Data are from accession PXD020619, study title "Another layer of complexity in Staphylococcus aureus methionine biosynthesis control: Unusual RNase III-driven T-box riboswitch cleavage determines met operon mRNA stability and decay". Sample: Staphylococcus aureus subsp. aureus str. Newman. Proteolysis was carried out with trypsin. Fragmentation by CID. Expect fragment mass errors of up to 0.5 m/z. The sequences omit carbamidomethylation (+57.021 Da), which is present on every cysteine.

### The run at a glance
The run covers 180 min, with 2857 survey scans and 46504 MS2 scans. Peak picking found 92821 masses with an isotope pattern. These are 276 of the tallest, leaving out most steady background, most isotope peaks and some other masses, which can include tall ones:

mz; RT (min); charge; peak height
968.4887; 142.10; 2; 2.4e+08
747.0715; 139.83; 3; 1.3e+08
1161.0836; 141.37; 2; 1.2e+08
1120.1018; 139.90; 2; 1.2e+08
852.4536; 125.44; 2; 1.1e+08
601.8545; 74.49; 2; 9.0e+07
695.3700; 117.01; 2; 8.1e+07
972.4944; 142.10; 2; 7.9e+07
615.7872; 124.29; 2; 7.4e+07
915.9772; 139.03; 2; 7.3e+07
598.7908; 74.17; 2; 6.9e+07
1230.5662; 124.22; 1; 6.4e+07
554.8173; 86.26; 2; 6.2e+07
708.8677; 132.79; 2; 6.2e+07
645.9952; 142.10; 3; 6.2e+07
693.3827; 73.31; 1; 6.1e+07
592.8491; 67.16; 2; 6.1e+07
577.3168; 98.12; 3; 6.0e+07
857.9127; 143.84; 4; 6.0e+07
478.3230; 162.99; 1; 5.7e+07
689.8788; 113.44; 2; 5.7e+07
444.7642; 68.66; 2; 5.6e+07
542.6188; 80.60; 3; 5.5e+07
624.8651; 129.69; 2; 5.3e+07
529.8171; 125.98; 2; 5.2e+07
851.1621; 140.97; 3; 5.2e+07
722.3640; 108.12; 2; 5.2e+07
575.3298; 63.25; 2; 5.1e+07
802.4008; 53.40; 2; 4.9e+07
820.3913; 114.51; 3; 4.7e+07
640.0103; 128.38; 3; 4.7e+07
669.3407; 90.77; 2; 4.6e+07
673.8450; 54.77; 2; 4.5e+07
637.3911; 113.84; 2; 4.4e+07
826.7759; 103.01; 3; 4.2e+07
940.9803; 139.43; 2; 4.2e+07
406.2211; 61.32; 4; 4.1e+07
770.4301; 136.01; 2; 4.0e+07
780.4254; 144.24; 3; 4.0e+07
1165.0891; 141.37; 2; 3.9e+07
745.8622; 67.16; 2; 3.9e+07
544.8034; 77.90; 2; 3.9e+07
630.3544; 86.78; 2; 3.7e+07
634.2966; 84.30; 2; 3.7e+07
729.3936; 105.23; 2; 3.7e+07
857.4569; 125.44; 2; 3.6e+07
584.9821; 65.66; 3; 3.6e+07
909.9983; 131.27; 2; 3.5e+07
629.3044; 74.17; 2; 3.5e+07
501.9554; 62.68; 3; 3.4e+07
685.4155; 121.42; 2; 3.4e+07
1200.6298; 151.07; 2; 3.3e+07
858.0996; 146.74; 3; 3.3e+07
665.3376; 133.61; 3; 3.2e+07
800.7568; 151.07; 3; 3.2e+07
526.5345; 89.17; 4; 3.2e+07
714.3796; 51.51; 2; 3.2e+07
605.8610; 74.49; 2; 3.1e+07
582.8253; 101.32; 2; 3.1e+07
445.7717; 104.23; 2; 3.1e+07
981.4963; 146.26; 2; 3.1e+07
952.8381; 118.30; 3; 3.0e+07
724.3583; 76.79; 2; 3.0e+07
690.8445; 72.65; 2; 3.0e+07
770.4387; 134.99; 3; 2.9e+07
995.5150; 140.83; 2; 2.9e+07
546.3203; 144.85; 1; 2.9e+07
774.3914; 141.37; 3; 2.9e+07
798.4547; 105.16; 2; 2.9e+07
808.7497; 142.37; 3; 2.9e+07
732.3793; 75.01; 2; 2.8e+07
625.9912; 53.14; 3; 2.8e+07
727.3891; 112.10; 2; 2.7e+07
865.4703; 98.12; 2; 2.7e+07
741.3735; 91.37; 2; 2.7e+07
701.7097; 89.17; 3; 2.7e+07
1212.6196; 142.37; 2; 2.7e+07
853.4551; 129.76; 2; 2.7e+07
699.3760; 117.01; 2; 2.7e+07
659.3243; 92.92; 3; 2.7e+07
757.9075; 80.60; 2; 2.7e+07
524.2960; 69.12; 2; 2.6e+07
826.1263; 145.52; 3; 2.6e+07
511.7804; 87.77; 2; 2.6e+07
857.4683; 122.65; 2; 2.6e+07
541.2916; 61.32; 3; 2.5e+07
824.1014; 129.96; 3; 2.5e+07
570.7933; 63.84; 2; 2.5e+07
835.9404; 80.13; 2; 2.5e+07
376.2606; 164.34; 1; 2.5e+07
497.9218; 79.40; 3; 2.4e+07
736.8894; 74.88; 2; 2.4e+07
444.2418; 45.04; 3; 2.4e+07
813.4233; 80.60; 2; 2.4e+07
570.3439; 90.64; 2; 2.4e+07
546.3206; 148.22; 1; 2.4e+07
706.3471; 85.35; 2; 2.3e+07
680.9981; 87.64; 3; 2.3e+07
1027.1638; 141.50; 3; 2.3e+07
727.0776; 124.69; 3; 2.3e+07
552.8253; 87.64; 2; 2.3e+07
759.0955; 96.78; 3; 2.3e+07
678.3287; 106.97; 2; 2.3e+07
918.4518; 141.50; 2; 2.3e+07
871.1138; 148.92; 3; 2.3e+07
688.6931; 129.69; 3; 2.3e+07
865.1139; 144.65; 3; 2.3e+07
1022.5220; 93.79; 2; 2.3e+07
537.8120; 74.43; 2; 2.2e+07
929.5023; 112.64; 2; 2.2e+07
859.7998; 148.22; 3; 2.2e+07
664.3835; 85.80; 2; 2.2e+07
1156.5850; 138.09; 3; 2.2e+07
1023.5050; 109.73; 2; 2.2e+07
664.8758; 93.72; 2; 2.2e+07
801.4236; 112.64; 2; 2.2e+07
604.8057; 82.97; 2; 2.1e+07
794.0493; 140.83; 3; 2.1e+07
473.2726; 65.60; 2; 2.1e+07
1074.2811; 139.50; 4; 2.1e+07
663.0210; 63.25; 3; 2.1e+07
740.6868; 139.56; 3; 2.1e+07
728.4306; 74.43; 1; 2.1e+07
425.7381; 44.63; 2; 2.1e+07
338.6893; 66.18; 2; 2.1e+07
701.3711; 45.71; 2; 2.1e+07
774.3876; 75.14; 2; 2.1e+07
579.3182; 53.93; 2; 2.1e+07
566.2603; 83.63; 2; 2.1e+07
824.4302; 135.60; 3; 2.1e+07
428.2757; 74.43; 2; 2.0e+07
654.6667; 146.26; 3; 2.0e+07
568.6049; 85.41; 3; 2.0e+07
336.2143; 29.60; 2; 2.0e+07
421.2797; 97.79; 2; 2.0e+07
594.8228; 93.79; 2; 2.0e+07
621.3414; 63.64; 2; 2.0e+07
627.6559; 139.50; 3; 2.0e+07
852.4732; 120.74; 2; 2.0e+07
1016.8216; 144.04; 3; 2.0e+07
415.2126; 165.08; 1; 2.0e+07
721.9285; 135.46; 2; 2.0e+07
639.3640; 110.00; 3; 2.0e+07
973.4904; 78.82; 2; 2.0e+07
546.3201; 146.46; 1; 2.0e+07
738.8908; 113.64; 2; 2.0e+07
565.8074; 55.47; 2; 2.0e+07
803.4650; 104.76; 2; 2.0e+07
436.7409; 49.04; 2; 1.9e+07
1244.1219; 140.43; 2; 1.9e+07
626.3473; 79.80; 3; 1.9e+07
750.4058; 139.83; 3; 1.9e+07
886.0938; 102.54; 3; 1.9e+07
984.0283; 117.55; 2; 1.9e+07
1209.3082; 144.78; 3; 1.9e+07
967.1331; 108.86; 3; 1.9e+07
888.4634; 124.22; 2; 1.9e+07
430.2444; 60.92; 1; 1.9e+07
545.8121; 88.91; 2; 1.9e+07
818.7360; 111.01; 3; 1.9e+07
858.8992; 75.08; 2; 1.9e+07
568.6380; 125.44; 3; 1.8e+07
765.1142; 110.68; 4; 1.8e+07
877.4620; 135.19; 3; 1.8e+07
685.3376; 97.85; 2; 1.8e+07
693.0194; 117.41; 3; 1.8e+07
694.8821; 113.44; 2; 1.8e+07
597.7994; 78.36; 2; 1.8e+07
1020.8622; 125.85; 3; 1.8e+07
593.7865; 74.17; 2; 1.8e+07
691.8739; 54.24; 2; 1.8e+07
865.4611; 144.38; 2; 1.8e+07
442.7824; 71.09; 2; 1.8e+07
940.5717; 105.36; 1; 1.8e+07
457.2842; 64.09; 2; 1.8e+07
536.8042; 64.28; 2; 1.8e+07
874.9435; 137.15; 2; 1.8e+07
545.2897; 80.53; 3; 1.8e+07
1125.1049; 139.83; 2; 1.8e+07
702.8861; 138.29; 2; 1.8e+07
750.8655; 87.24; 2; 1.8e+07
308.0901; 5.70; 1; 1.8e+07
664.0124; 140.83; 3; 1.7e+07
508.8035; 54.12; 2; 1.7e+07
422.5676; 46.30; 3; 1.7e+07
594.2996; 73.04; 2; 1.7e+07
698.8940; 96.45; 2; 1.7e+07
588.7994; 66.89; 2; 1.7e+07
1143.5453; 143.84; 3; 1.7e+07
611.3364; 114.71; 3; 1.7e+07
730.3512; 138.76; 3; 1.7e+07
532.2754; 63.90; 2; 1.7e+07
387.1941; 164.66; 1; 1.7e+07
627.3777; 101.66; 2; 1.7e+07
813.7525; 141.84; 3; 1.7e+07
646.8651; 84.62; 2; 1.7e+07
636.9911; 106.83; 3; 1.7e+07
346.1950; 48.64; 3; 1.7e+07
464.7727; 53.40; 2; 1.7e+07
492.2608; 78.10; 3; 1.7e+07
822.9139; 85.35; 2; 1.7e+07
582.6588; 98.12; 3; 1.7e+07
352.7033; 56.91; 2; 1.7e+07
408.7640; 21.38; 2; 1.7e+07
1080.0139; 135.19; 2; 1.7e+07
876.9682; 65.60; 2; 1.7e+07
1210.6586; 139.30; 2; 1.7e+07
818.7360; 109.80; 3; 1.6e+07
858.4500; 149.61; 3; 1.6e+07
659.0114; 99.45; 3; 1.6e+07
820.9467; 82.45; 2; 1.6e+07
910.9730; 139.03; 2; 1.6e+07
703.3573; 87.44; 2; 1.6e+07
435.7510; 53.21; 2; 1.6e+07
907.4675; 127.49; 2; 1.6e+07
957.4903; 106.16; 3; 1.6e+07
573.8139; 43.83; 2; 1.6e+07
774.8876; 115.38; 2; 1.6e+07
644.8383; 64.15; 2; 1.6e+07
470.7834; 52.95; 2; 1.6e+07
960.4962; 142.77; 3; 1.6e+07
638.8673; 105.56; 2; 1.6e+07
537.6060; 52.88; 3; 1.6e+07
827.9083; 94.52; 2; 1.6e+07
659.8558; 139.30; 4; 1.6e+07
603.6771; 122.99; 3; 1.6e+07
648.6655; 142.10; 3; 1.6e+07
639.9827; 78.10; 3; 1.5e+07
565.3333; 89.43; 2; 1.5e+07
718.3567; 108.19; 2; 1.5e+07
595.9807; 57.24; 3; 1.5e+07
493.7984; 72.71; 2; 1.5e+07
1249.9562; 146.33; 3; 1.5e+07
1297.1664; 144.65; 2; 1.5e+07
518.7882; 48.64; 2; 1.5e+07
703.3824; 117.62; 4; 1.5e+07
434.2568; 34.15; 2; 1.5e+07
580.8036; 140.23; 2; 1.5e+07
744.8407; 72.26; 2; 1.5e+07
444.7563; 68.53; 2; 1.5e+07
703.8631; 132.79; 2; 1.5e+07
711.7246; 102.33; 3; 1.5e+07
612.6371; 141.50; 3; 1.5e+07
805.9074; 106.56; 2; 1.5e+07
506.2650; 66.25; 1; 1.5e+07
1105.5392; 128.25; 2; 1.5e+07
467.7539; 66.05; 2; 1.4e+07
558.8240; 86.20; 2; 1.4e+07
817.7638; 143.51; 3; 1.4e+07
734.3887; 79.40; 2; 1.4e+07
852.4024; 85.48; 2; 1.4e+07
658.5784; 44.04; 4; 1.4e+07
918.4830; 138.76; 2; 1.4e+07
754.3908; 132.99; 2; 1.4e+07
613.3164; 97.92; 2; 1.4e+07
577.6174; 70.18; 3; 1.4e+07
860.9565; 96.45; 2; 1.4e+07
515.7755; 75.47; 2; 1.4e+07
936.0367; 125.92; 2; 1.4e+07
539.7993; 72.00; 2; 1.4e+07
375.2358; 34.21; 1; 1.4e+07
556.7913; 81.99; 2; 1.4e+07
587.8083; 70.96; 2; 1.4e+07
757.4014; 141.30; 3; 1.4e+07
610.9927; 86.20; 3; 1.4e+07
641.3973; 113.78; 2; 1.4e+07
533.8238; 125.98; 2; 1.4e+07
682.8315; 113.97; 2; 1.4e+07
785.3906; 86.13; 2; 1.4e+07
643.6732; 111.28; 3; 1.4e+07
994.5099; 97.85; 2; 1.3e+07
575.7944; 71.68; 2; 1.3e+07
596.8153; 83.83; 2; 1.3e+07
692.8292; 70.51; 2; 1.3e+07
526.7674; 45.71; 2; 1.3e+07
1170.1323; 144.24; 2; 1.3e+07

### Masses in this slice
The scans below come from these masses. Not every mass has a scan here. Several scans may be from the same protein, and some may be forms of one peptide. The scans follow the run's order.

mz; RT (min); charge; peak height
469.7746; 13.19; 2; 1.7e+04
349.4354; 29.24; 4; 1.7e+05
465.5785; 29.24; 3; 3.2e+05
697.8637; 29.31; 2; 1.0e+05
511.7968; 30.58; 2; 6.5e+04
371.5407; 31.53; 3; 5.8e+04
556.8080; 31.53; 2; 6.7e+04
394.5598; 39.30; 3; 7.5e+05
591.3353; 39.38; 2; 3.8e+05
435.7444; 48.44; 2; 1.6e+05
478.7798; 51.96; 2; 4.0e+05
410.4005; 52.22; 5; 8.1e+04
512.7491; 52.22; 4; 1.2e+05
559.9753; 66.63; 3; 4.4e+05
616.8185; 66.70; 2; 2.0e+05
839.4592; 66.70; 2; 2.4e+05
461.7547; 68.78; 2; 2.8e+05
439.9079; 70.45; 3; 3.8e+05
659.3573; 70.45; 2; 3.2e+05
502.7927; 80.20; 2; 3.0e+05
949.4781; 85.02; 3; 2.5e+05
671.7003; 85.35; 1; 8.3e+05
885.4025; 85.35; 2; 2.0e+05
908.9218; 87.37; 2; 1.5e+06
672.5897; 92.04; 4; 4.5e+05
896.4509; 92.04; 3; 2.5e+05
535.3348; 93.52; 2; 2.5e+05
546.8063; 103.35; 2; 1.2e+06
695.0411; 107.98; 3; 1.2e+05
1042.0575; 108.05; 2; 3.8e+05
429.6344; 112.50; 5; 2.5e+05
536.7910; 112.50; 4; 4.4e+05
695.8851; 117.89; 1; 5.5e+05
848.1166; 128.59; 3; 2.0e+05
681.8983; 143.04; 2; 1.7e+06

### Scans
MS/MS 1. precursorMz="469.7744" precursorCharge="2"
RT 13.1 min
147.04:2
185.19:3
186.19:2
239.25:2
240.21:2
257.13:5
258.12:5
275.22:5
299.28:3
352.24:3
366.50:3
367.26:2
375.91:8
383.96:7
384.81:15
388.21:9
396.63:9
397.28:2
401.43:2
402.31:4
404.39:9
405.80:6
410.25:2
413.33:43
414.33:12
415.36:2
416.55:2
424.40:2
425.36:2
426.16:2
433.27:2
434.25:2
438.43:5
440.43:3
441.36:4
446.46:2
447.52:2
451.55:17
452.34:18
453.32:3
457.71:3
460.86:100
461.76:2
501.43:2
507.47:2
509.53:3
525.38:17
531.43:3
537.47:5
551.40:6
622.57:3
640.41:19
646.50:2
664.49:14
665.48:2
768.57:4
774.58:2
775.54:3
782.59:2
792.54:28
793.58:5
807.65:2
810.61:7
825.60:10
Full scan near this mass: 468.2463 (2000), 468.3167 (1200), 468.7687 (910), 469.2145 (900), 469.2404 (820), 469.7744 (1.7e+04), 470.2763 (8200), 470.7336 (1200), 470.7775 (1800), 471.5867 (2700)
Peak assignments: precursor-H2O^2 at 460.86; y7^2 at 413.33; b7 at 792.54; y5 at 640.41; y4 at 525.38; y6^2 at 384.81; b6 at 664.49; b4 at 414.33; y7 at 825.60; y7-H2O^2 at 404.39; y3 at 388.21; b5 at 551.40; y2 at 275.22; b7 M+1 at 793.58; y6 at 768.57; b7-NH3 at 775.54; b3 at 299.28; b6-H2O at 646.50; b6 M+1 at 665.48; b4 M+1 at 415.36
Candidate: IGKDHIQK [very strong, 99%]

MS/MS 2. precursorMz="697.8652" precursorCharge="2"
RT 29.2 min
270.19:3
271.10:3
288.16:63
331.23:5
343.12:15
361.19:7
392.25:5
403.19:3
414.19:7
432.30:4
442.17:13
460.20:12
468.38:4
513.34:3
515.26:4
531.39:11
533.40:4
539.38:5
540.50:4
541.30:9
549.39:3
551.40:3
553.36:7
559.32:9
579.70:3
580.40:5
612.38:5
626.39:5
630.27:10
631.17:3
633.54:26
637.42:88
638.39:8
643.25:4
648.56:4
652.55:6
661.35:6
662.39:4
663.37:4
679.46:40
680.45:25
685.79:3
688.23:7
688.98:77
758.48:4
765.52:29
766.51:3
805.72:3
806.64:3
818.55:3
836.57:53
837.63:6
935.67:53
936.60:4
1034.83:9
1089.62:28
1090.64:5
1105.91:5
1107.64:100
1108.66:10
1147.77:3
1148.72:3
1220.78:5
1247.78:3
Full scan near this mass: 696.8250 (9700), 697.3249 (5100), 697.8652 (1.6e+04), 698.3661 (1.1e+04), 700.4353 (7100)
Peak assignments: b10 at 1107.64; y5 at 637.42; precursor-H2O^2 at 688.98; y2 at 288.16; y7 at 836.57; y8 at 935.67; y6 at 765.52; b10-H2O at 1089.62; y11^2 at 633.54; b3-H2O at 343.12; b4-H2O at 442.17; b4 at 460.20; a5 at 531.39; b6 at 630.27; b10 M+1 at 1108.66; y9 at 1034.83; b5-H2O at 541.30; b5 at 559.32; y5 M+1 at 638.39; b3 at 361.19; y10^2 at 553.36; b6-H2O at 612.38; b11 at 1220.78; y8 M+1 at 936.60; b7 at 758.48; y8^2 at 468.38; a4 at 432.30; y6 M+1 at 766.51; y11-H2O at 1247.78; b6 M+1 at 631.17; y2-H2O at 270.19; y3 at 403.19; y7-H2O at 818.55
Candidate: ECAVVAKPHDIR [very strong, 99%]

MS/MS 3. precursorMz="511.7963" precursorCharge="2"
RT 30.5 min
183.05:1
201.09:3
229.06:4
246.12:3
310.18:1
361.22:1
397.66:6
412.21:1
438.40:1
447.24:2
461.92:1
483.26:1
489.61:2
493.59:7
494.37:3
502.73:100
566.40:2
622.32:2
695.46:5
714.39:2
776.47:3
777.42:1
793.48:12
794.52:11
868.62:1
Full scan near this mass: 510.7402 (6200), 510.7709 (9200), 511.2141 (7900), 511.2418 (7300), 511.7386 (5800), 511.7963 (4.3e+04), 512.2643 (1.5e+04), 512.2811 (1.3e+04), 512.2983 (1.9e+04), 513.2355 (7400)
Peak assignments: precursor-H2O^2 at 502.73; y6 at 794.52; y6^2 at 397.66; y5 at 695.46; b2 at 229.06; a2 at 201.09; y6-H2O at 776.47; y4 at 566.40; b6-H2O at 714.39; b3-H2O at 310.18
Candidate: EVVEQFK(+8)K(+8) [very strong, 99%]

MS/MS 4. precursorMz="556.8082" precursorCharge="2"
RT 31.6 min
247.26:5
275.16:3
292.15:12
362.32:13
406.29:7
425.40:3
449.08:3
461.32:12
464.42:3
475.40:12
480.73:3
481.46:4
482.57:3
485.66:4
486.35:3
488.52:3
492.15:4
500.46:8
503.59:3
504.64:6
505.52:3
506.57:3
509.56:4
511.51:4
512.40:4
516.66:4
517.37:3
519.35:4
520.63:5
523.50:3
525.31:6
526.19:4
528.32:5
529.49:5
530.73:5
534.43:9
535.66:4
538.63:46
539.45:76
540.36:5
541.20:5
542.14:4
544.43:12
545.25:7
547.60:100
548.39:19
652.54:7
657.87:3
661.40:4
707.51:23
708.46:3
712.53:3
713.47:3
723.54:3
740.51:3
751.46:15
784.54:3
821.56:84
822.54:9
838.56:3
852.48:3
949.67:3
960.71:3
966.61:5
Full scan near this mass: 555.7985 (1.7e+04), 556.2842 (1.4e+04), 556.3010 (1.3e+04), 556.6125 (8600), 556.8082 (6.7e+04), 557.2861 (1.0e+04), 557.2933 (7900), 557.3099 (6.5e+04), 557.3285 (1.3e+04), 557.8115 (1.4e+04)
Peak assignments: precursor-H2O^2 at 547.60; y7 at 821.56; y6 at 707.51; b6 at 751.46; y3 at 362.32; b2 at 292.15; y8^2 at 475.40; y4 at 461.32; y7 M+1 at 822.54; b5 at 652.54; b3 at 406.29; b8 at 966.61; a6 at 723.54; y6 M+1 at 708.46; y8 at 949.67; b7 at 838.56
Candidate: YKNFVVSQK [very strong, 99%]

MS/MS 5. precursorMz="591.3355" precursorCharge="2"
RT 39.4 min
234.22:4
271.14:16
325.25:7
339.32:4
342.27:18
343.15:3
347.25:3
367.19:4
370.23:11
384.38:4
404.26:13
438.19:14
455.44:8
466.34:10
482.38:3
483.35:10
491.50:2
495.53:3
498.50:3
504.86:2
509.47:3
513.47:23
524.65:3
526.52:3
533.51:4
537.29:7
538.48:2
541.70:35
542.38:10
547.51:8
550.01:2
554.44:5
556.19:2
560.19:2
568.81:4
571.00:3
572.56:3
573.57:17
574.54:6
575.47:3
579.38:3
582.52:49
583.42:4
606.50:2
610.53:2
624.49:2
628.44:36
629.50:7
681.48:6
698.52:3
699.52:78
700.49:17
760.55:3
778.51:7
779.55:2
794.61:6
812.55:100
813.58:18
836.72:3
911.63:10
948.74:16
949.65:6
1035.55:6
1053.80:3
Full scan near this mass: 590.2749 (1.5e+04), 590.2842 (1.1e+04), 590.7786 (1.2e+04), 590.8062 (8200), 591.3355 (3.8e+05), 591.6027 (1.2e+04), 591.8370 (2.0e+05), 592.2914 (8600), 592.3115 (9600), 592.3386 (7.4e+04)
Peak assignments: y8 at 812.55; y7 at 699.52; precursor-H2O^2 at 582.52; y6 at 628.44; y11^2 or y5 at 541.70; y10^2 at 513.47; a4 at 342.27; y8 M+1 at 813.58; y7 M+1 at 700.49; b10 at 948.74; b3 at 271.14; y4 at 404.26; b4 at 370.23; y9 at 911.63; b5-NH3 at 466.34; b5 at 483.35; a5 at 455.44; b6-NH3 at 537.29; b8 at 778.51; y6 M+1 at 629.50; y8-H2O at 794.61; y7-H2O at 681.48; b11 at 1035.55; b10 M+1 at 949.65; b6 at 554.44; y2 at 234.22; y3 at 347.25; b8-H2O at 760.55; b8 M+1 at 779.55; b7-NH3 at 624.49; y6-H2O at 610.53; b6-NH3 M+1 at 538.48
Candidate: VGNVLASHGLSK [very strong, 99%]

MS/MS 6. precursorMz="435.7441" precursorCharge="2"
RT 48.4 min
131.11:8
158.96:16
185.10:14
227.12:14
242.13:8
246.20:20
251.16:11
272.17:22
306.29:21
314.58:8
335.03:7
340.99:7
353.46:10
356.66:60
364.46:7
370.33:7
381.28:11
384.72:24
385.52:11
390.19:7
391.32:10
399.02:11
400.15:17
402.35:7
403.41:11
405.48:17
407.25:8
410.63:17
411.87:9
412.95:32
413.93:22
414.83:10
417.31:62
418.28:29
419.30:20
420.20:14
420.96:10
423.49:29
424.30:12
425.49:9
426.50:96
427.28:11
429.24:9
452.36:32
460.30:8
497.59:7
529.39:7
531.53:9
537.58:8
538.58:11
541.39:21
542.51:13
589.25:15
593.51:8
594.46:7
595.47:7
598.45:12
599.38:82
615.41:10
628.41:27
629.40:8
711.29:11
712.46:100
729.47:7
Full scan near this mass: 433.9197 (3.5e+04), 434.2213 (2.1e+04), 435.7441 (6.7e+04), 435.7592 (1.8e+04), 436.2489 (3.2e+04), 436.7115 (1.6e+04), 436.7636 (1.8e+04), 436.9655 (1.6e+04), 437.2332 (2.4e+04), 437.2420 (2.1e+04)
Peak assignments: y6 at 712.46; precursor-H2O^2 at 426.50; y5 at 599.38; y6^2 at 356.66; y4 at 452.36; b3 at 272.17; y3 at 381.28; a2 at 131.11
Candidate: SALFAPEK(+8) [strong, 95%]

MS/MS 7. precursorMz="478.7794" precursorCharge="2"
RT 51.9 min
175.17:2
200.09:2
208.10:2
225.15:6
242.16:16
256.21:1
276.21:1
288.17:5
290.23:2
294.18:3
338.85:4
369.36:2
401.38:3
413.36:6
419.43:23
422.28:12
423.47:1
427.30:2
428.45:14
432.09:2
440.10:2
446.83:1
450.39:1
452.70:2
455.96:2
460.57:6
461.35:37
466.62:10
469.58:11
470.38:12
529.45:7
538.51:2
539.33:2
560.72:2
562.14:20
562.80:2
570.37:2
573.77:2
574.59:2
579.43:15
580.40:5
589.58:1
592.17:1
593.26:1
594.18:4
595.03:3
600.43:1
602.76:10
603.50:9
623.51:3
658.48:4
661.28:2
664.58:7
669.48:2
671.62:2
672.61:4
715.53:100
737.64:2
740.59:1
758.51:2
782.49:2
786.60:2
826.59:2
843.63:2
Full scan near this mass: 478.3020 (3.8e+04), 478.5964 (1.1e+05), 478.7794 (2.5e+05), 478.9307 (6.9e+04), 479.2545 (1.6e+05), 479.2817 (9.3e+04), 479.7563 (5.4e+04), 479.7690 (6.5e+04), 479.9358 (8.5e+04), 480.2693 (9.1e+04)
Peak assignments: y6 at 715.53; b2 at 242.16; b4 at 428.45; y7^2 at 422.28; y4 at 529.45; b2-NH3 at 225.15; y2 at 288.17; y5 at 658.48; y3 at 401.38; b7 at 782.49; y7 at 843.63; y7-NH3 at 826.59; y1 at 175.17; b5-NH3 at 539.33; b6 at 669.48
Candidate: LQGEQLLR [very strong, 99%]

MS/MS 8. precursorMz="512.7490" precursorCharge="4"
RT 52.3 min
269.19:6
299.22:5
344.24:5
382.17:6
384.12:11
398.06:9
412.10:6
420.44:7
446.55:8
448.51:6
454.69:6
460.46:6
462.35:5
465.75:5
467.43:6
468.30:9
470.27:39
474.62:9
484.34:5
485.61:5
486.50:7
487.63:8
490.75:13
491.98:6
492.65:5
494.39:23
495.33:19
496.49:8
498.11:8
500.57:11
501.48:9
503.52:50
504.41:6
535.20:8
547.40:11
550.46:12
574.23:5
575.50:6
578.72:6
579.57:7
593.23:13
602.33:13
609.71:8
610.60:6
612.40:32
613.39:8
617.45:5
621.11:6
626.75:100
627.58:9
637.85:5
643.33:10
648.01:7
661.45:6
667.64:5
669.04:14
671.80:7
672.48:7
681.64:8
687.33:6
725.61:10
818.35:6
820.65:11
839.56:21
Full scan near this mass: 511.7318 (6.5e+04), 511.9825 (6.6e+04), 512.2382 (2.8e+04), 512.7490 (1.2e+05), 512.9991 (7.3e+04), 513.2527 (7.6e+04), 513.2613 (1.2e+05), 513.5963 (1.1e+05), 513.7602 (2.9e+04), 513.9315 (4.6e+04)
Peak assignments: y16^3 at 626.75; b9^2 at 503.52; b11^2 at 612.40; y15^3 at 593.23; y10^2 at 550.46; y14^3 at 547.40; y14^2 at 820.65; y11^2 at 643.33; b14^3 at 535.20; y6 at 687.33; y5 at 574.23
Candidate: AVTHCHGWGFAHLQMAPK [very strong, 99%]

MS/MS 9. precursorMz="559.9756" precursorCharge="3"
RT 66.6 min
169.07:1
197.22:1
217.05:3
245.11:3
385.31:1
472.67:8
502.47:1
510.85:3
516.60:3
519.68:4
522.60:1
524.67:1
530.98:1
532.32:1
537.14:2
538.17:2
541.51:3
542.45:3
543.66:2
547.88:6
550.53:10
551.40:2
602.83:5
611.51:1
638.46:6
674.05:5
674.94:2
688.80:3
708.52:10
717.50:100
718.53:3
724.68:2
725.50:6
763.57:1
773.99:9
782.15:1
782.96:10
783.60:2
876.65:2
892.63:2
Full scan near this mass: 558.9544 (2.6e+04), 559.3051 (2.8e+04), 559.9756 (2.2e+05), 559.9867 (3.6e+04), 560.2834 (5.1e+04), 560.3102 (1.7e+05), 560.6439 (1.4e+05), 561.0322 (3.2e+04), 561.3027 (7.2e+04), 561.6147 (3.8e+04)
Peak assignments: y14^2 at 717.50; y15^2 at 782.96; y14-H2O^2 at 708.52; y15-H2O^2 at 773.99; y14-H2O^3 at 472.67; y12^2 at 638.46; y13^2 at 674.05; y11^2 at 602.83; b2 at 245.11; a2 at 217.05; y9^2 at 510.85
Candidate: IMSAAAIQGSQFIGKR [strong, 90%]

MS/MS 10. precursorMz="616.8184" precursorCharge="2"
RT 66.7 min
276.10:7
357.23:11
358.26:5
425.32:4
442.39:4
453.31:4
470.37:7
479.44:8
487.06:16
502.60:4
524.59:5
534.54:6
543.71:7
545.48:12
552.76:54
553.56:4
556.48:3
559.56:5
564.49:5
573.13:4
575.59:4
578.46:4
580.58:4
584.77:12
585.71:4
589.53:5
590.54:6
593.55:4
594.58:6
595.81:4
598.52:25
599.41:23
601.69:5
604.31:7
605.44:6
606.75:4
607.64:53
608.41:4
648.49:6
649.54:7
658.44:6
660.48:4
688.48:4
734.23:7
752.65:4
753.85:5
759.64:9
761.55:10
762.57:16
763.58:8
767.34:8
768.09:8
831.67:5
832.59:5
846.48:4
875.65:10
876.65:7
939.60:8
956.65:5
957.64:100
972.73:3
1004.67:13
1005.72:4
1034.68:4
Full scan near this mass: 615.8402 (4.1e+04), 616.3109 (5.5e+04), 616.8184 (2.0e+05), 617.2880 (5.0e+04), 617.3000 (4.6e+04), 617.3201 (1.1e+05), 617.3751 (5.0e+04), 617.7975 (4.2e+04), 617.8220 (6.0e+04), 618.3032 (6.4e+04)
Peak assignments: y8 at 957.64; y9^2 at 552.76; precursor-H2O^2 at 607.64; y4 at 545.48; y6 at 759.64; y8-H2O at 939.60; b3 at 276.10; y5 at 658.44; b7 at 688.48
Candidate: GAM(ox)PTTIQELR [strong, 95%]

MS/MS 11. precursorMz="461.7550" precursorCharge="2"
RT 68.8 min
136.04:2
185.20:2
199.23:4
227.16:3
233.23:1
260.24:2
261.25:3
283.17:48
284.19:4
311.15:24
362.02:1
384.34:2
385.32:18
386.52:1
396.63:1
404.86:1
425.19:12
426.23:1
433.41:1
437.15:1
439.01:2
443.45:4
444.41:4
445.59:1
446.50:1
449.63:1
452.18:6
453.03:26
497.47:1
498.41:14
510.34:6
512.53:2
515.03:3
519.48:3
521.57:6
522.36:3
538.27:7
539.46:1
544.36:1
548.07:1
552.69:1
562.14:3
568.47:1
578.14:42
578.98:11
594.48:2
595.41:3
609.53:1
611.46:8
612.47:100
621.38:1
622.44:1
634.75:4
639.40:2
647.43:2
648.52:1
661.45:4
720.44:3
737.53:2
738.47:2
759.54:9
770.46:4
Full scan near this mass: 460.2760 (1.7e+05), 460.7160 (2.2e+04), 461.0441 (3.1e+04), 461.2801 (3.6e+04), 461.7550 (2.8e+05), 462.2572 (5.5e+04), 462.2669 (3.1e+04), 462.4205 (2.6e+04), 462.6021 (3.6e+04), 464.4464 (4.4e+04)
Peak assignments: y5 at 612.47; a2 at 283.17; precursor-H2O^2 at 453.03; b2 at 311.15; y3 at 385.32; y4 at 498.41; b3 at 425.19; y6 at 759.54; b4 at 538.27; a4 at 510.34; y2 at 284.19; y5-NH3 at 595.41; b6-H2O at 720.44; y1 at 185.20; b6 at 738.47; b3 M+1 at 426.23; y3 M+1 at 386.52; b4 M+1 at 539.46
Candidate: YFNLTVR(+10) [very strong, 99%]

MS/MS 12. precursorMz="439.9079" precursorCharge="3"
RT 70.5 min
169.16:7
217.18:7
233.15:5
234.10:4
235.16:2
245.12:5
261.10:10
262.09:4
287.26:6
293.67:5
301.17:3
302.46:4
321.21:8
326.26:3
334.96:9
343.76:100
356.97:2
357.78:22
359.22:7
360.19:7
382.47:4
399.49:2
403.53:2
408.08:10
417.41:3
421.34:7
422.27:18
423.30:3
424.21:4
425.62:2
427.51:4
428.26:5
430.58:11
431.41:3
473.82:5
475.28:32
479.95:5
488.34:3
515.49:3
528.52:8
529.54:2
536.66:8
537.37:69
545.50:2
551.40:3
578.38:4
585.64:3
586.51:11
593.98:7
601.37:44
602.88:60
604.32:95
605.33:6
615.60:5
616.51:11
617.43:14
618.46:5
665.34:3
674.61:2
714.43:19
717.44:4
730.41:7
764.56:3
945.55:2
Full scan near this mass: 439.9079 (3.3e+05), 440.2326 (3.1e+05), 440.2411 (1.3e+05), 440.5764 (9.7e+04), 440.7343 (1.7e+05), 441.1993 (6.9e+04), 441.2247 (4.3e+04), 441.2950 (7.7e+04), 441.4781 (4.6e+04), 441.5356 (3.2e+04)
Peak assignments: y5 at 604.32; y9^2 at 537.37; y10^2 at 602.88; b5 at 601.37; y4 at 475.28; b6^2 at 357.78; b6 at 714.43; b7^2 at 422.27; b10^2 at 586.51; y2 at 261.10; y9-H2O^2 at 528.52; y6^2 at 359.22; a2 at 217.18; y5 M+1 at 605.33; b8^2 at 479.95; b2 at 245.12; y6 at 717.44; b4 at 488.34; b5^2 at 301.17; y8 at 945.55
Candidate: LMKDIIEDVNK [very strong, 99%]

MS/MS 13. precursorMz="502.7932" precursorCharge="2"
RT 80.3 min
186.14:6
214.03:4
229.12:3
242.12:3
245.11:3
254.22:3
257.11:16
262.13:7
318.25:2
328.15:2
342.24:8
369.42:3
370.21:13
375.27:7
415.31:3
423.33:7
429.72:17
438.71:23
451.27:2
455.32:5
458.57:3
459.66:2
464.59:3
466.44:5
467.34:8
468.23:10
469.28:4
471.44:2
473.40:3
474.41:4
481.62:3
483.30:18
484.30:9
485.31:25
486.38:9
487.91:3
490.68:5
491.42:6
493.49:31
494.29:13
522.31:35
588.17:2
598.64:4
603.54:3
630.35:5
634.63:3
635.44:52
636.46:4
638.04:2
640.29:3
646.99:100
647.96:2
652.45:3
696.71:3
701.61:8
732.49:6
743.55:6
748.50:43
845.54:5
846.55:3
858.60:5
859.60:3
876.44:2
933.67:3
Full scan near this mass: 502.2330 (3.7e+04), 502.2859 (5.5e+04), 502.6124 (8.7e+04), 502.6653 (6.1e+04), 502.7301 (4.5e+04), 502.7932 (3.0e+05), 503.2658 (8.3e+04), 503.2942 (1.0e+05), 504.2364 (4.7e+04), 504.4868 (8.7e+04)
Peak assignments: y5 at 635.44; y6 at 748.50; y4 at 522.31; precursor-H2O^2 at 493.49; y7^2 at 438.71; b5 at 483.30; b3 at 257.11; b4 at 370.21; a4 at 342.24; y2 at 262.13; y3 at 375.27; b7 at 743.55; a5 at 455.32; b6 at 630.35; y5 M+1 at 636.46; y2-NH3 at 245.11; a3 at 229.12; y7 at 876.44; y5^2 at 318.25
Candidate: AGQIIFLDK [very strong, 99%]

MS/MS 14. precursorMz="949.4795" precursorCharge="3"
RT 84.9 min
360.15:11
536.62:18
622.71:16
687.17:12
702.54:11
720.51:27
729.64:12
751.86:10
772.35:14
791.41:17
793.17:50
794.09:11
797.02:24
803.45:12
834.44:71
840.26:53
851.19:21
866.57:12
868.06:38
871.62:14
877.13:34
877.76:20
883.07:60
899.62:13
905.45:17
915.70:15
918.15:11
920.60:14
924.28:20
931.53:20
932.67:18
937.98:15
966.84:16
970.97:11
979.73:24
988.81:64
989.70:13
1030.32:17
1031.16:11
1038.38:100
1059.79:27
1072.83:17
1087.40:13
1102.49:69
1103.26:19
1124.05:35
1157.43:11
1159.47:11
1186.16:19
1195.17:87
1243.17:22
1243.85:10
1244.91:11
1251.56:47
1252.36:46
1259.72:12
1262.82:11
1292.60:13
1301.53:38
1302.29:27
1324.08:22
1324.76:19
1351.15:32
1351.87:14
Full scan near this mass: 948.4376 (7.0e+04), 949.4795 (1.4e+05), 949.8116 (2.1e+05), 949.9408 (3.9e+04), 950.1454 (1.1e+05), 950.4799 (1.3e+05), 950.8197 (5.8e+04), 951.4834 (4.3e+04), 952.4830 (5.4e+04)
Peak assignments: y19^2 at 1038.38; y20^2 at 1102.49; y18^2 at 988.81; y24^3 at 883.07; y15^2 at 793.17; b23^2 at 1251.56; b24^3 at 868.06; b24^2 at 1301.53; b25^2 at 1351.15; b19^2 at 1059.79; y22^3 or b22^3 at 797.02; y24^2 at 1324.08; y17^2 at 924.28; b17^2 at 966.84; y25^3 at 920.60; b8 at 871.62; b7 at 772.35; y13^2 at 687.17; b21^2 at 1159.47
Candidate: SLEEGQKVEFDIVEGDRGEQAANVVK [very strong, 99%]

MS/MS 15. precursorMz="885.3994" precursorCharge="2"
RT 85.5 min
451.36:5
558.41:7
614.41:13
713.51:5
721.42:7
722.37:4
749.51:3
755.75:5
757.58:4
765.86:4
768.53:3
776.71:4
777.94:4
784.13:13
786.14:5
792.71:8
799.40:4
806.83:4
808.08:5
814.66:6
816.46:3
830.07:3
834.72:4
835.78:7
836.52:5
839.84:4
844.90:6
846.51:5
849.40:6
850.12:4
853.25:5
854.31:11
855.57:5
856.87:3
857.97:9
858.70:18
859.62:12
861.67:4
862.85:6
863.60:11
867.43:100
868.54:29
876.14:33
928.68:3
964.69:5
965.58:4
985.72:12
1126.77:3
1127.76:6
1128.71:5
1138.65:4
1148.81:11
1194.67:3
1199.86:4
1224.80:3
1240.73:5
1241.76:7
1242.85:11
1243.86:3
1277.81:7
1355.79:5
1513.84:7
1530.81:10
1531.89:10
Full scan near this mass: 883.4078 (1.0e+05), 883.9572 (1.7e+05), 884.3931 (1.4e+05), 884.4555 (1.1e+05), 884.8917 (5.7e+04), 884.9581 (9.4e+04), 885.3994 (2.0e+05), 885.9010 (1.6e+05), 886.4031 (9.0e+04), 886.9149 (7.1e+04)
Peak assignments: precursor-H2O^2 at 876.14; y4 at 614.41; y8 at 985.72; y9 at 1148.81; y10 at 1277.81; y6 at 814.66; y5 at 713.51; y3 at 451.36; b10-H2O at 1138.65; y7 at 928.68
Candidate: EYAEEYGNTVYIYR [strong, 90%]

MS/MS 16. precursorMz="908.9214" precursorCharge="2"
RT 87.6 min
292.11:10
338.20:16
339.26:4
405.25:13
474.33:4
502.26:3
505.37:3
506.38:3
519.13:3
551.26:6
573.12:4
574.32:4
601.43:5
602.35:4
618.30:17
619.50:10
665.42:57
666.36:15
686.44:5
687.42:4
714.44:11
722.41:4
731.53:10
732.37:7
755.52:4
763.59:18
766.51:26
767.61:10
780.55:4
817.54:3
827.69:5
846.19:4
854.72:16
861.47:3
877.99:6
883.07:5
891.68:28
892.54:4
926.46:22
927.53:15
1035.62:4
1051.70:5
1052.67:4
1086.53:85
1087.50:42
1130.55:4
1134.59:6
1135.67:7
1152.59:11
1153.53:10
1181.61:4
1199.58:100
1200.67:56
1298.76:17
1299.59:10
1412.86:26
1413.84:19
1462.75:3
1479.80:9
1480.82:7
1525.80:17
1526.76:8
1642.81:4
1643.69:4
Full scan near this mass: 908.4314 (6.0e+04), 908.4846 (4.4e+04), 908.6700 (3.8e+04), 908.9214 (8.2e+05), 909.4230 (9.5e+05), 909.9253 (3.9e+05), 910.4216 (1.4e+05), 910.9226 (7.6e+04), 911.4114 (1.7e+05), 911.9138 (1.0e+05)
Peak assignments: y9 at 1199.58; y8 at 1086.53; y5 at 665.42; y9 M+1 at 1200.67; y8 M+1 at 1087.50; b7 at 891.68; y6 at 766.51; y11 at 1412.86; y7 at 926.46; y11 M+1 at 1413.84; y12^2 at 763.59; b5 at 618.30; y10 at 1298.76; y12 at 1525.80; y2 at 338.20; y7 M+1 at 927.53; y5 M+1 at 666.36; b3 at 405.25; b9 at 1152.59; b6-NH3 at 714.44; y10 M+1 at 1299.59; b2 at 292.11; y6 M+1 at 767.61; b6 at 731.53; b9 M+1 at 1153.53; b12 at 1479.80; y12 M+1 at 1526.76; b12 M+1 at 1480.82; b9-NH3 at 1135.67; b9-H2O at 1134.59; y4-NH3 at 551.26; b5-NH3 at 601.43; y13^2 at 827.69; y9-H2O at 1181.61; b13 M+1 at 1643.69; b7 M+1 at 892.54; b13 at 1642.81; b12-NH3 at 1462.75; b4-NH3 at 502.26
Candidate: YQINVLCCTPTEYR [very strong, 99%]

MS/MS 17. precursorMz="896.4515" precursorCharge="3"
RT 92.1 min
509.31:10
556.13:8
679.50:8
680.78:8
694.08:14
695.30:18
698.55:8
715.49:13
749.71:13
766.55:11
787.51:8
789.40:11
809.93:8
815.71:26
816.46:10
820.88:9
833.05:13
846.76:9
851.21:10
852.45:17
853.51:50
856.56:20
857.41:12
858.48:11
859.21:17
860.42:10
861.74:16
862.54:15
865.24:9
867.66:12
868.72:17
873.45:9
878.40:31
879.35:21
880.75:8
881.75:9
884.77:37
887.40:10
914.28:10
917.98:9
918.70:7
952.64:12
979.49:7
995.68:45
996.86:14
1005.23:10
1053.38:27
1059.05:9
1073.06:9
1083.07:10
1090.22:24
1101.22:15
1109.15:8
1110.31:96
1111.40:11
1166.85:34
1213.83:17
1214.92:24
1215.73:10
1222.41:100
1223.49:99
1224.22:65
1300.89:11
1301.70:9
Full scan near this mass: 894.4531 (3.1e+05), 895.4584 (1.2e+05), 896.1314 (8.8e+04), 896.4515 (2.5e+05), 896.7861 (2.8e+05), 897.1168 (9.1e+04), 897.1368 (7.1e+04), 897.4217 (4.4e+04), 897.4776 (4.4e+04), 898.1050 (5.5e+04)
Peak assignments: y20^2 at 1110.31; y8 at 853.51; y18^2 at 995.68; y21^2 at 1166.85; y19^2 at 1053.38; b20^2 at 1090.22; y16^2 at 856.56; y6 at 695.30; b15^2 at 868.72; b14^2 at 833.05; y14^2 at 749.71; y9 or b17-H2O^2 at 952.64; b13^2 at 789.40; y7 at 766.55; y17^2 at 914.28; y4 at 509.31; b16^2 at 917.98; y13^2 at 680.78; b6 at 698.55
Candidate: LQNLNDYDLTHLHSAVSAGEPLNR(+10) [very strong, 99%]

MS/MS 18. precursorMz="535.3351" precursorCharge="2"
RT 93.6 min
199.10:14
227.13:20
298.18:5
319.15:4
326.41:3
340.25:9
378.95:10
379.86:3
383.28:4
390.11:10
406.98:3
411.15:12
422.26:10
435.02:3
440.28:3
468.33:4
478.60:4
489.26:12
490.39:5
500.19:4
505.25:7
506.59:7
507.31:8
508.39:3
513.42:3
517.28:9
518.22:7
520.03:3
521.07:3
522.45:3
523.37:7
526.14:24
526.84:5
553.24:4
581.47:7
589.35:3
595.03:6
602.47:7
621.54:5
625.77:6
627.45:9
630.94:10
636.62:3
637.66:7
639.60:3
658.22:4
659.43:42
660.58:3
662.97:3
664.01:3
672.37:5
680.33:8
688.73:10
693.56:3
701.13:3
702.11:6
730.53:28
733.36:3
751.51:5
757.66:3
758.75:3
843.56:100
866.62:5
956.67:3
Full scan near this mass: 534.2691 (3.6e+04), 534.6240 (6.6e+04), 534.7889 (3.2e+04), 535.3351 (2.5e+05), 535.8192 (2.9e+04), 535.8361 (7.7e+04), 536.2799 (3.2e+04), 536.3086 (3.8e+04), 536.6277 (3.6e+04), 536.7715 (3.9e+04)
Peak assignments: y9 at 843.56; y7 at 659.43; y8 at 730.53; precursor-H2O^2 at 526.14; b2 at 227.13; a2 at 199.10; y5 at 489.26; b4 at 411.15; y9^2 at 422.26; y4 at 390.11; b3 at 340.25; b7 at 680.33; y6 at 602.47; b6 at 581.47; b8 at 751.51; y5 M+1 at 490.39; b9 at 866.62; b5 at 468.33; y3 at 319.15; a4 at 383.28; y7 M+1 at 660.58; y10 at 956.67
Candidate: LILAGLVADGK [very strong, 99%]

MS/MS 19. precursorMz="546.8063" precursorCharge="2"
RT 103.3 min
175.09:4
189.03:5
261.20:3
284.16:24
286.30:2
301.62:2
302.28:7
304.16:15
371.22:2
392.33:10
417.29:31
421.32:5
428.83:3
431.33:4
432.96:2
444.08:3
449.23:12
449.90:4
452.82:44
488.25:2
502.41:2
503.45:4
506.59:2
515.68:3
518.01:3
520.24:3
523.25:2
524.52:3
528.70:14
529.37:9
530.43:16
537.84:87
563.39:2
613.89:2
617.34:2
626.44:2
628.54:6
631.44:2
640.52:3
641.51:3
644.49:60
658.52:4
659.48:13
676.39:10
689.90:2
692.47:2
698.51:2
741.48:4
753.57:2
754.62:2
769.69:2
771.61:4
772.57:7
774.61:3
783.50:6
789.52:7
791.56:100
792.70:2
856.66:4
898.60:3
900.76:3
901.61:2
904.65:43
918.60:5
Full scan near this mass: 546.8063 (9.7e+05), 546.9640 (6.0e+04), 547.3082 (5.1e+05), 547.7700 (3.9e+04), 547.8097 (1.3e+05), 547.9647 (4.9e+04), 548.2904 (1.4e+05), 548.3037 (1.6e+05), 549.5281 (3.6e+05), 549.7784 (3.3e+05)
Peak assignments: y6 at 791.56; precursor-H2O^2 at 537.84; y5 at 644.49; y7^2 at 452.82; y7 at 904.65; y3 at 417.29; b3-H2O at 284.16; y4 at 530.43; y2 at 304.16; b6-NH3 at 659.48; b4 at 449.23; b6 at 676.39; b7 at 789.52; b3 at 302.28; b7-NH3 at 772.57; b2 at 189.03; a4 at 421.32; b8 at 918.60; b6-H2O at 658.52; y1 at 175.09; b4-H2O at 431.33; b7-H2O at 771.61; y2-H2O at 286.30; b5 at 563.39; y6 M+1 at 792.70
Candidate: STIFNLIER [very strong, 99%]

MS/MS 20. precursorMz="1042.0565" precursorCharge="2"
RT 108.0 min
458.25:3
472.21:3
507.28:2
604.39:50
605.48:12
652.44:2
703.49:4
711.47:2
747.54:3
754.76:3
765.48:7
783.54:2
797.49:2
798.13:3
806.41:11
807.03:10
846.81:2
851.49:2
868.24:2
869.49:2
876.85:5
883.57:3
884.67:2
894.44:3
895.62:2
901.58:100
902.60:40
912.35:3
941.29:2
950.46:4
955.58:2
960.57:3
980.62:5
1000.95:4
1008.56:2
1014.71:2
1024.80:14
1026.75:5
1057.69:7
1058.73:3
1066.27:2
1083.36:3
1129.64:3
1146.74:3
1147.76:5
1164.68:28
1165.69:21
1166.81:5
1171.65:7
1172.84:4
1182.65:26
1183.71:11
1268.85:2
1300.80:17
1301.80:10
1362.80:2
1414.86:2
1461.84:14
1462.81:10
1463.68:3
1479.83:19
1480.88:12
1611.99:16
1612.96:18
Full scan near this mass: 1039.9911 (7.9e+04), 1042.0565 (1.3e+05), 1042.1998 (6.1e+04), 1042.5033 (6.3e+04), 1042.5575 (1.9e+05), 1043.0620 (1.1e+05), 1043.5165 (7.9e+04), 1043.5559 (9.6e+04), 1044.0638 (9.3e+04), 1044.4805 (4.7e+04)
Peak assignments: y8 at 901.58; y5 at 604.39; y8 M+1 at 902.60; b12-H2O at 1164.68; b12 at 1182.65; b12-H2O M+1 at 1165.69; b15 at 1479.83; y15 M+1 at 1612.96; y12 at 1300.80; y15 at 1611.99; b15-H2O at 1461.84; y5 M+1 at 605.48; b15 M+1 at 1480.88; y15^2 at 806.41; b12 M+1 at 1183.71; y12 M+1 at 1301.80; y11 at 1171.65; b8-H2O at 765.48; y10 at 1057.69; y6 at 703.49; y11 M+1 at 1172.84; y10 M+1 at 1058.73; b9-H2O at 894.44; b5 at 472.21; y8-H2O at 883.57; b10-H2O at 1008.56; b14-H2O at 1362.80; b8 at 783.54; y4 at 507.28; b7-H2O at 652.44
Candidate: AIEGTPTIENGVPTVPNVFK [very strong, 99%]

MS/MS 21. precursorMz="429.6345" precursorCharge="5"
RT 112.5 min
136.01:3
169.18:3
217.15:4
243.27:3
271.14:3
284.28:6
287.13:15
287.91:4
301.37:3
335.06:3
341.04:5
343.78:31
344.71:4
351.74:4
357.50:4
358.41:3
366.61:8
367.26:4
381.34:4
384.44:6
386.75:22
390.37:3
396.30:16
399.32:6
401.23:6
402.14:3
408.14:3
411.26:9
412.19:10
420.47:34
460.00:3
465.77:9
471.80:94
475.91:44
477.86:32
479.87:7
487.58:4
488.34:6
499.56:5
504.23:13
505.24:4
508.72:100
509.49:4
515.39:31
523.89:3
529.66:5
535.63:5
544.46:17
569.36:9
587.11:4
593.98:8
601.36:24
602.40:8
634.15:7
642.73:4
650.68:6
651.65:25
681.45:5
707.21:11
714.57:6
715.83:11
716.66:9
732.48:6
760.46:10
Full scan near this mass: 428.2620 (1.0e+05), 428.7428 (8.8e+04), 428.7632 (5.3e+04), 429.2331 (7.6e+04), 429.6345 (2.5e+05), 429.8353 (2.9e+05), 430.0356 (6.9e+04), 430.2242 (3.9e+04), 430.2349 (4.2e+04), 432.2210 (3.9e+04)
Against scan 12, this peptide measures about 826.43 Da heavier. The peaks in common include that scan's b4, b5 and b6.
Peak assignments: b12^3 at 471.80; y12^3 at 477.86; y13^3 at 515.39; y11^2 at 651.65; b5 at 601.36; y9^2 at 544.46; y10^3 at 396.30; b12^2 or y12-H2O^2 at 707.21; y12^2 at 715.83; y5 at 569.36; y10^2 at 593.98; b5 M+1 at 602.40; b4 at 488.34; y2 at 284.28; y6 at 732.48; y3 at 399.32; b6 at 714.57; a2 at 217.15; immonium Y at 136.01
Candidate: LMKDIIEDVNKIYGLDHK [very strong, 99%]

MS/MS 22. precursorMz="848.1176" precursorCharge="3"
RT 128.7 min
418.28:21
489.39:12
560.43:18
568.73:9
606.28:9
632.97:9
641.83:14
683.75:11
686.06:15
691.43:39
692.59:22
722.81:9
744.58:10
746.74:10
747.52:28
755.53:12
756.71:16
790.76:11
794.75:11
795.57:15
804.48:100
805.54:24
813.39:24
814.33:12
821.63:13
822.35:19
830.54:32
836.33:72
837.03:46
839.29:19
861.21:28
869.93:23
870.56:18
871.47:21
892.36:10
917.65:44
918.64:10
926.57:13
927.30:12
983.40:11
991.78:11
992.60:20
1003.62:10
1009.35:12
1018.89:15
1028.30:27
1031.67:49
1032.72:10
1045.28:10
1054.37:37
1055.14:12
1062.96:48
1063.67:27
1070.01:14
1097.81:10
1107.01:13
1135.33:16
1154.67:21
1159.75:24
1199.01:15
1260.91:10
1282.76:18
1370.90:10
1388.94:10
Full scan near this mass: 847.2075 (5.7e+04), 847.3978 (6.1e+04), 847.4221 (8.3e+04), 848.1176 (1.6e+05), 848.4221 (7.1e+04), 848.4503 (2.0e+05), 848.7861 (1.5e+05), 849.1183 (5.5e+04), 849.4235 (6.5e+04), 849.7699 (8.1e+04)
Peak assignments: y8 at 804.48; y17^2 at 836.33; y10 at 1031.67; b21^2 at 1062.96; y9 at 917.65; y7 at 691.43; b21-H2O^2 at 1054.37; b15-H2O^2 at 747.52; b16^2 at 813.39; y8 M+1 at 805.54; y11 at 1159.75; b17^2 at 869.93; y4 at 418.28; b11 at 1154.67; b8 at 871.47; b13 at 1282.76; y6 at 560.43; b15^2 at 756.71; b24^2 at 1199.01; b13^2 at 641.83; b18^2 at 926.57; y5 at 489.39; y10 M+1 at 1032.72; y9 M+1 at 918.64; y12 at 1260.91; y15^2 at 744.58; y14 at 1388.94; b22-H2O^2 at 1097.81; b13-H2O^2 at 632.97; b12^2 at 606.28
Candidate: GTSIHLDFPSVGATQNIIMAASLAK [very strong, 99%]

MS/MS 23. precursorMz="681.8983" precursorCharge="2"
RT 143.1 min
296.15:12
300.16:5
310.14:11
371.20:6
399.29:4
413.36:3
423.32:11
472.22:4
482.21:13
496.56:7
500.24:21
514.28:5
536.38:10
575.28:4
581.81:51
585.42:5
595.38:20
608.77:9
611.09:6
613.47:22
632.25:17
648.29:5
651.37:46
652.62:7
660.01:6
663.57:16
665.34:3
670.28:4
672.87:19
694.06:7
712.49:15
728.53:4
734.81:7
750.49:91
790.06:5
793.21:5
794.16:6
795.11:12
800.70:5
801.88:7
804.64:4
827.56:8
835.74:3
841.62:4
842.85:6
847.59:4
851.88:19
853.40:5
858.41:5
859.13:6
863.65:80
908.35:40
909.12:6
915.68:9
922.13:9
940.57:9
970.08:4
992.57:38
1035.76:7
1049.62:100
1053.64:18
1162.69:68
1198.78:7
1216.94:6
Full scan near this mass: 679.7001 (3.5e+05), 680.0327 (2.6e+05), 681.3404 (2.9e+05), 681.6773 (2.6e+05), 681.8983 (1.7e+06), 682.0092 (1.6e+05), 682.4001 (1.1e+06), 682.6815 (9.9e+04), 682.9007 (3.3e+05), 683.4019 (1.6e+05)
Peak assignments: y9 at 1049.62; y6 at 750.49; y7 at 863.65; y10 at 1162.69; y10^2 at 581.81; y5 at 651.37; y8 at 992.57; b6 at 613.47; b5 at 500.24; b6-H2O at 595.38; precursor-H2O^2 at 672.87; b10 at 1053.64; y11^2 at 632.25; b7 at 712.49; b5-H2O at 482.21; b3-H2O at 296.15; y2 at 310.14; y3 at 423.32; y4 at 536.38; b9 at 940.57; b8 at 827.56; b10-H2O at 1035.76; b11-H2O at 1198.78; b4 at 371.20; a6 at 585.42; a5 at 472.22
Candidate: VTLGEIVDLLYK [very strong, 99%]

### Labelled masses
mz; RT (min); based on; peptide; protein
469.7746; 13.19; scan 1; IGKDHIQK; Uncharacterized protein (A0A0H3KFN5)
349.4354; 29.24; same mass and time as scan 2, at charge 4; ECAVVAKPHDIR; Putative long chain fatty acid-CoA ligase VraA (A0A0H3KAL4)
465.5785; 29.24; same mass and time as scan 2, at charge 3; ECAVVAKPHDIR; Putative long chain fatty acid-CoA ligase VraA (A0A0H3KAL4)
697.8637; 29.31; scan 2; ECAVVAKPHDIR; Putative long chain fatty acid-CoA ligase VraA (A0A0H3KAL4)
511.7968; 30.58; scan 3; EVVEQFK(+8)K(+8); Putative long chain fatty acid-CoA ligase VraA (A0A0H3KAL4)
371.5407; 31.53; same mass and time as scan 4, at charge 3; YKNFVVSQK; ABC transporter ATP-binding protein (A0A0H3KEV4)
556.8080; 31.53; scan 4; YKNFVVSQK; ABC transporter ATP-binding protein (A0A0H3KEV4)
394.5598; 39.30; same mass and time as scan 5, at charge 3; VGNVLASHGLSK; Putative long chain fatty acid-CoA ligase VraA (A0A0H3KAL4)
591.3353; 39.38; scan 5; VGNVLASHGLSK; Putative long chain fatty acid-CoA ligase VraA (A0A0H3KAL4)
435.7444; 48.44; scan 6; SALFAPEK(+8); Putative long chain fatty acid-CoA ligase VraA (A0A0H3KAL4)
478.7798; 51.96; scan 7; LQGEQLLR; capF
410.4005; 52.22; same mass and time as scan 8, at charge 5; AVTHCHGWGFAHLQMAPK; Putative long chain fatty acid-CoA ligase VraA (A0A0H3KAL4)
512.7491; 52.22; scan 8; AVTHCHGWGFAHLQMAPK; Putative long chain fatty acid-CoA ligase VraA (A0A0H3KAL4)
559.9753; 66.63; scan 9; IMSAAAIQGSQFIGKR; Uncharacterized protein (A0A0H3KFN5)
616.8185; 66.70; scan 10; GAM(ox)PTTIQELR; Uncharacterized protein (A0A0H3KFN5)
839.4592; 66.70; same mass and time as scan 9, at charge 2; IMSAAAIQGSQFIGKR; Uncharacterized protein (A0A0H3KFN5)
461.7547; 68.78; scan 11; YFNLTVR(+10); Putative long chain fatty acid-CoA ligase VraA (A0A0H3KAL4)
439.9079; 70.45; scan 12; LMKDIIEDVNK; Uncharacterized protein (A0A0H3KFN5)
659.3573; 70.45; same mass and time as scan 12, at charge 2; LMKDIIEDVNK; Uncharacterized protein (A0A0H3KFN5)
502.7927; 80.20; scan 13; AGQIIFLDK; ABC transporter ATP-binding protein (A0A0H3KEV4)
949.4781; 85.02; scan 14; SLEEGQKVEFDIVEGDRGEQAANVVK; cspC
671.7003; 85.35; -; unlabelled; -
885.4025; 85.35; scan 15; EYAEEYGNTVYIYR; capF
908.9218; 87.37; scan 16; YQINVLCCTPTEYR; Putative long chain fatty acid-CoA ligase VraA (A0A0H3KAL4)
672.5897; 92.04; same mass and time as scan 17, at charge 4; LQNLNDYDLTHLHSAVSAGEPLNR(+10); Putative long chain fatty acid-CoA ligase VraA (A0A0H3KAL4)
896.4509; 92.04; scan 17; LQNLNDYDLTHLHSAVSAGEPLNR(+10); Putative long chain fatty acid-CoA ligase VraA (A0A0H3KAL4)
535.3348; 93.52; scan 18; LILAGLVADGK; murA1
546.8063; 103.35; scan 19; STIFNLIER; ABC transporter ATP-binding protein (A0A0H3KEV4)
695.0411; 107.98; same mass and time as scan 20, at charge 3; AIEGTPTIENGVPTVPNVFK; capF
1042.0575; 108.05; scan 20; AIEGTPTIENGVPTVPNVFK; capF
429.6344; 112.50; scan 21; LMKDIIEDVNKIYGLDHK; Uncharacterized protein (A0A0H3KFN5)
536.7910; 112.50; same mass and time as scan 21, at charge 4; LMKDIIEDVNKIYGLDHK; Uncharacterized protein (A0A0H3KFN5)
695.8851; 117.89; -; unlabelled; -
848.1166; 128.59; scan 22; GTSIHLDFPSVGATQNIIMAASLAK; murA1
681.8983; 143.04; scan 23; VTLGEIVDLLYK; capF

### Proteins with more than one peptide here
- Scans 1, 9, 10, 12 and 21: 5 peptides of Uncharacterized protein (NWMN_0948, A0A0H3KFN5). These scans cover residues 29-39, 75-92, 105-120 and 164-171 of its 180 residues.
- Scans 2, 3, 5, 6, 8, 11, 16 and 17: 8 peptides of Putative long chain fatty acid-CoA ligase VraA (NWMN_2506, A0A0H3KAL4). These scans cover residues 11-18, 61-72, 194-211, 267-280, 285-323 and 452-463 of its 539 residues.
- Scans 4, 13 and 19: 3 peptides of ABC transporter ATP-binding protein (NWMN_0613, A0A0H3KEV4). These scans cover residues 375-383, 537-545 and 564-572 of its 575 residues.
- Scans 7, 15, 20 and 23: 4 peptides of Capsular polysaccharide synthesis enzyme CapF (capF, A0A0H3KDF0). These scans cover residues 108-129 and 183-214 of its 369 residues.
- Scans 18 and 22: 2 peptides of UDP-N-acetylglucosamine 1-carboxyvinyltransferase 1 (murA1, Q931H5). These scans cover residues 157-181 and 379-389 of its 421 residues.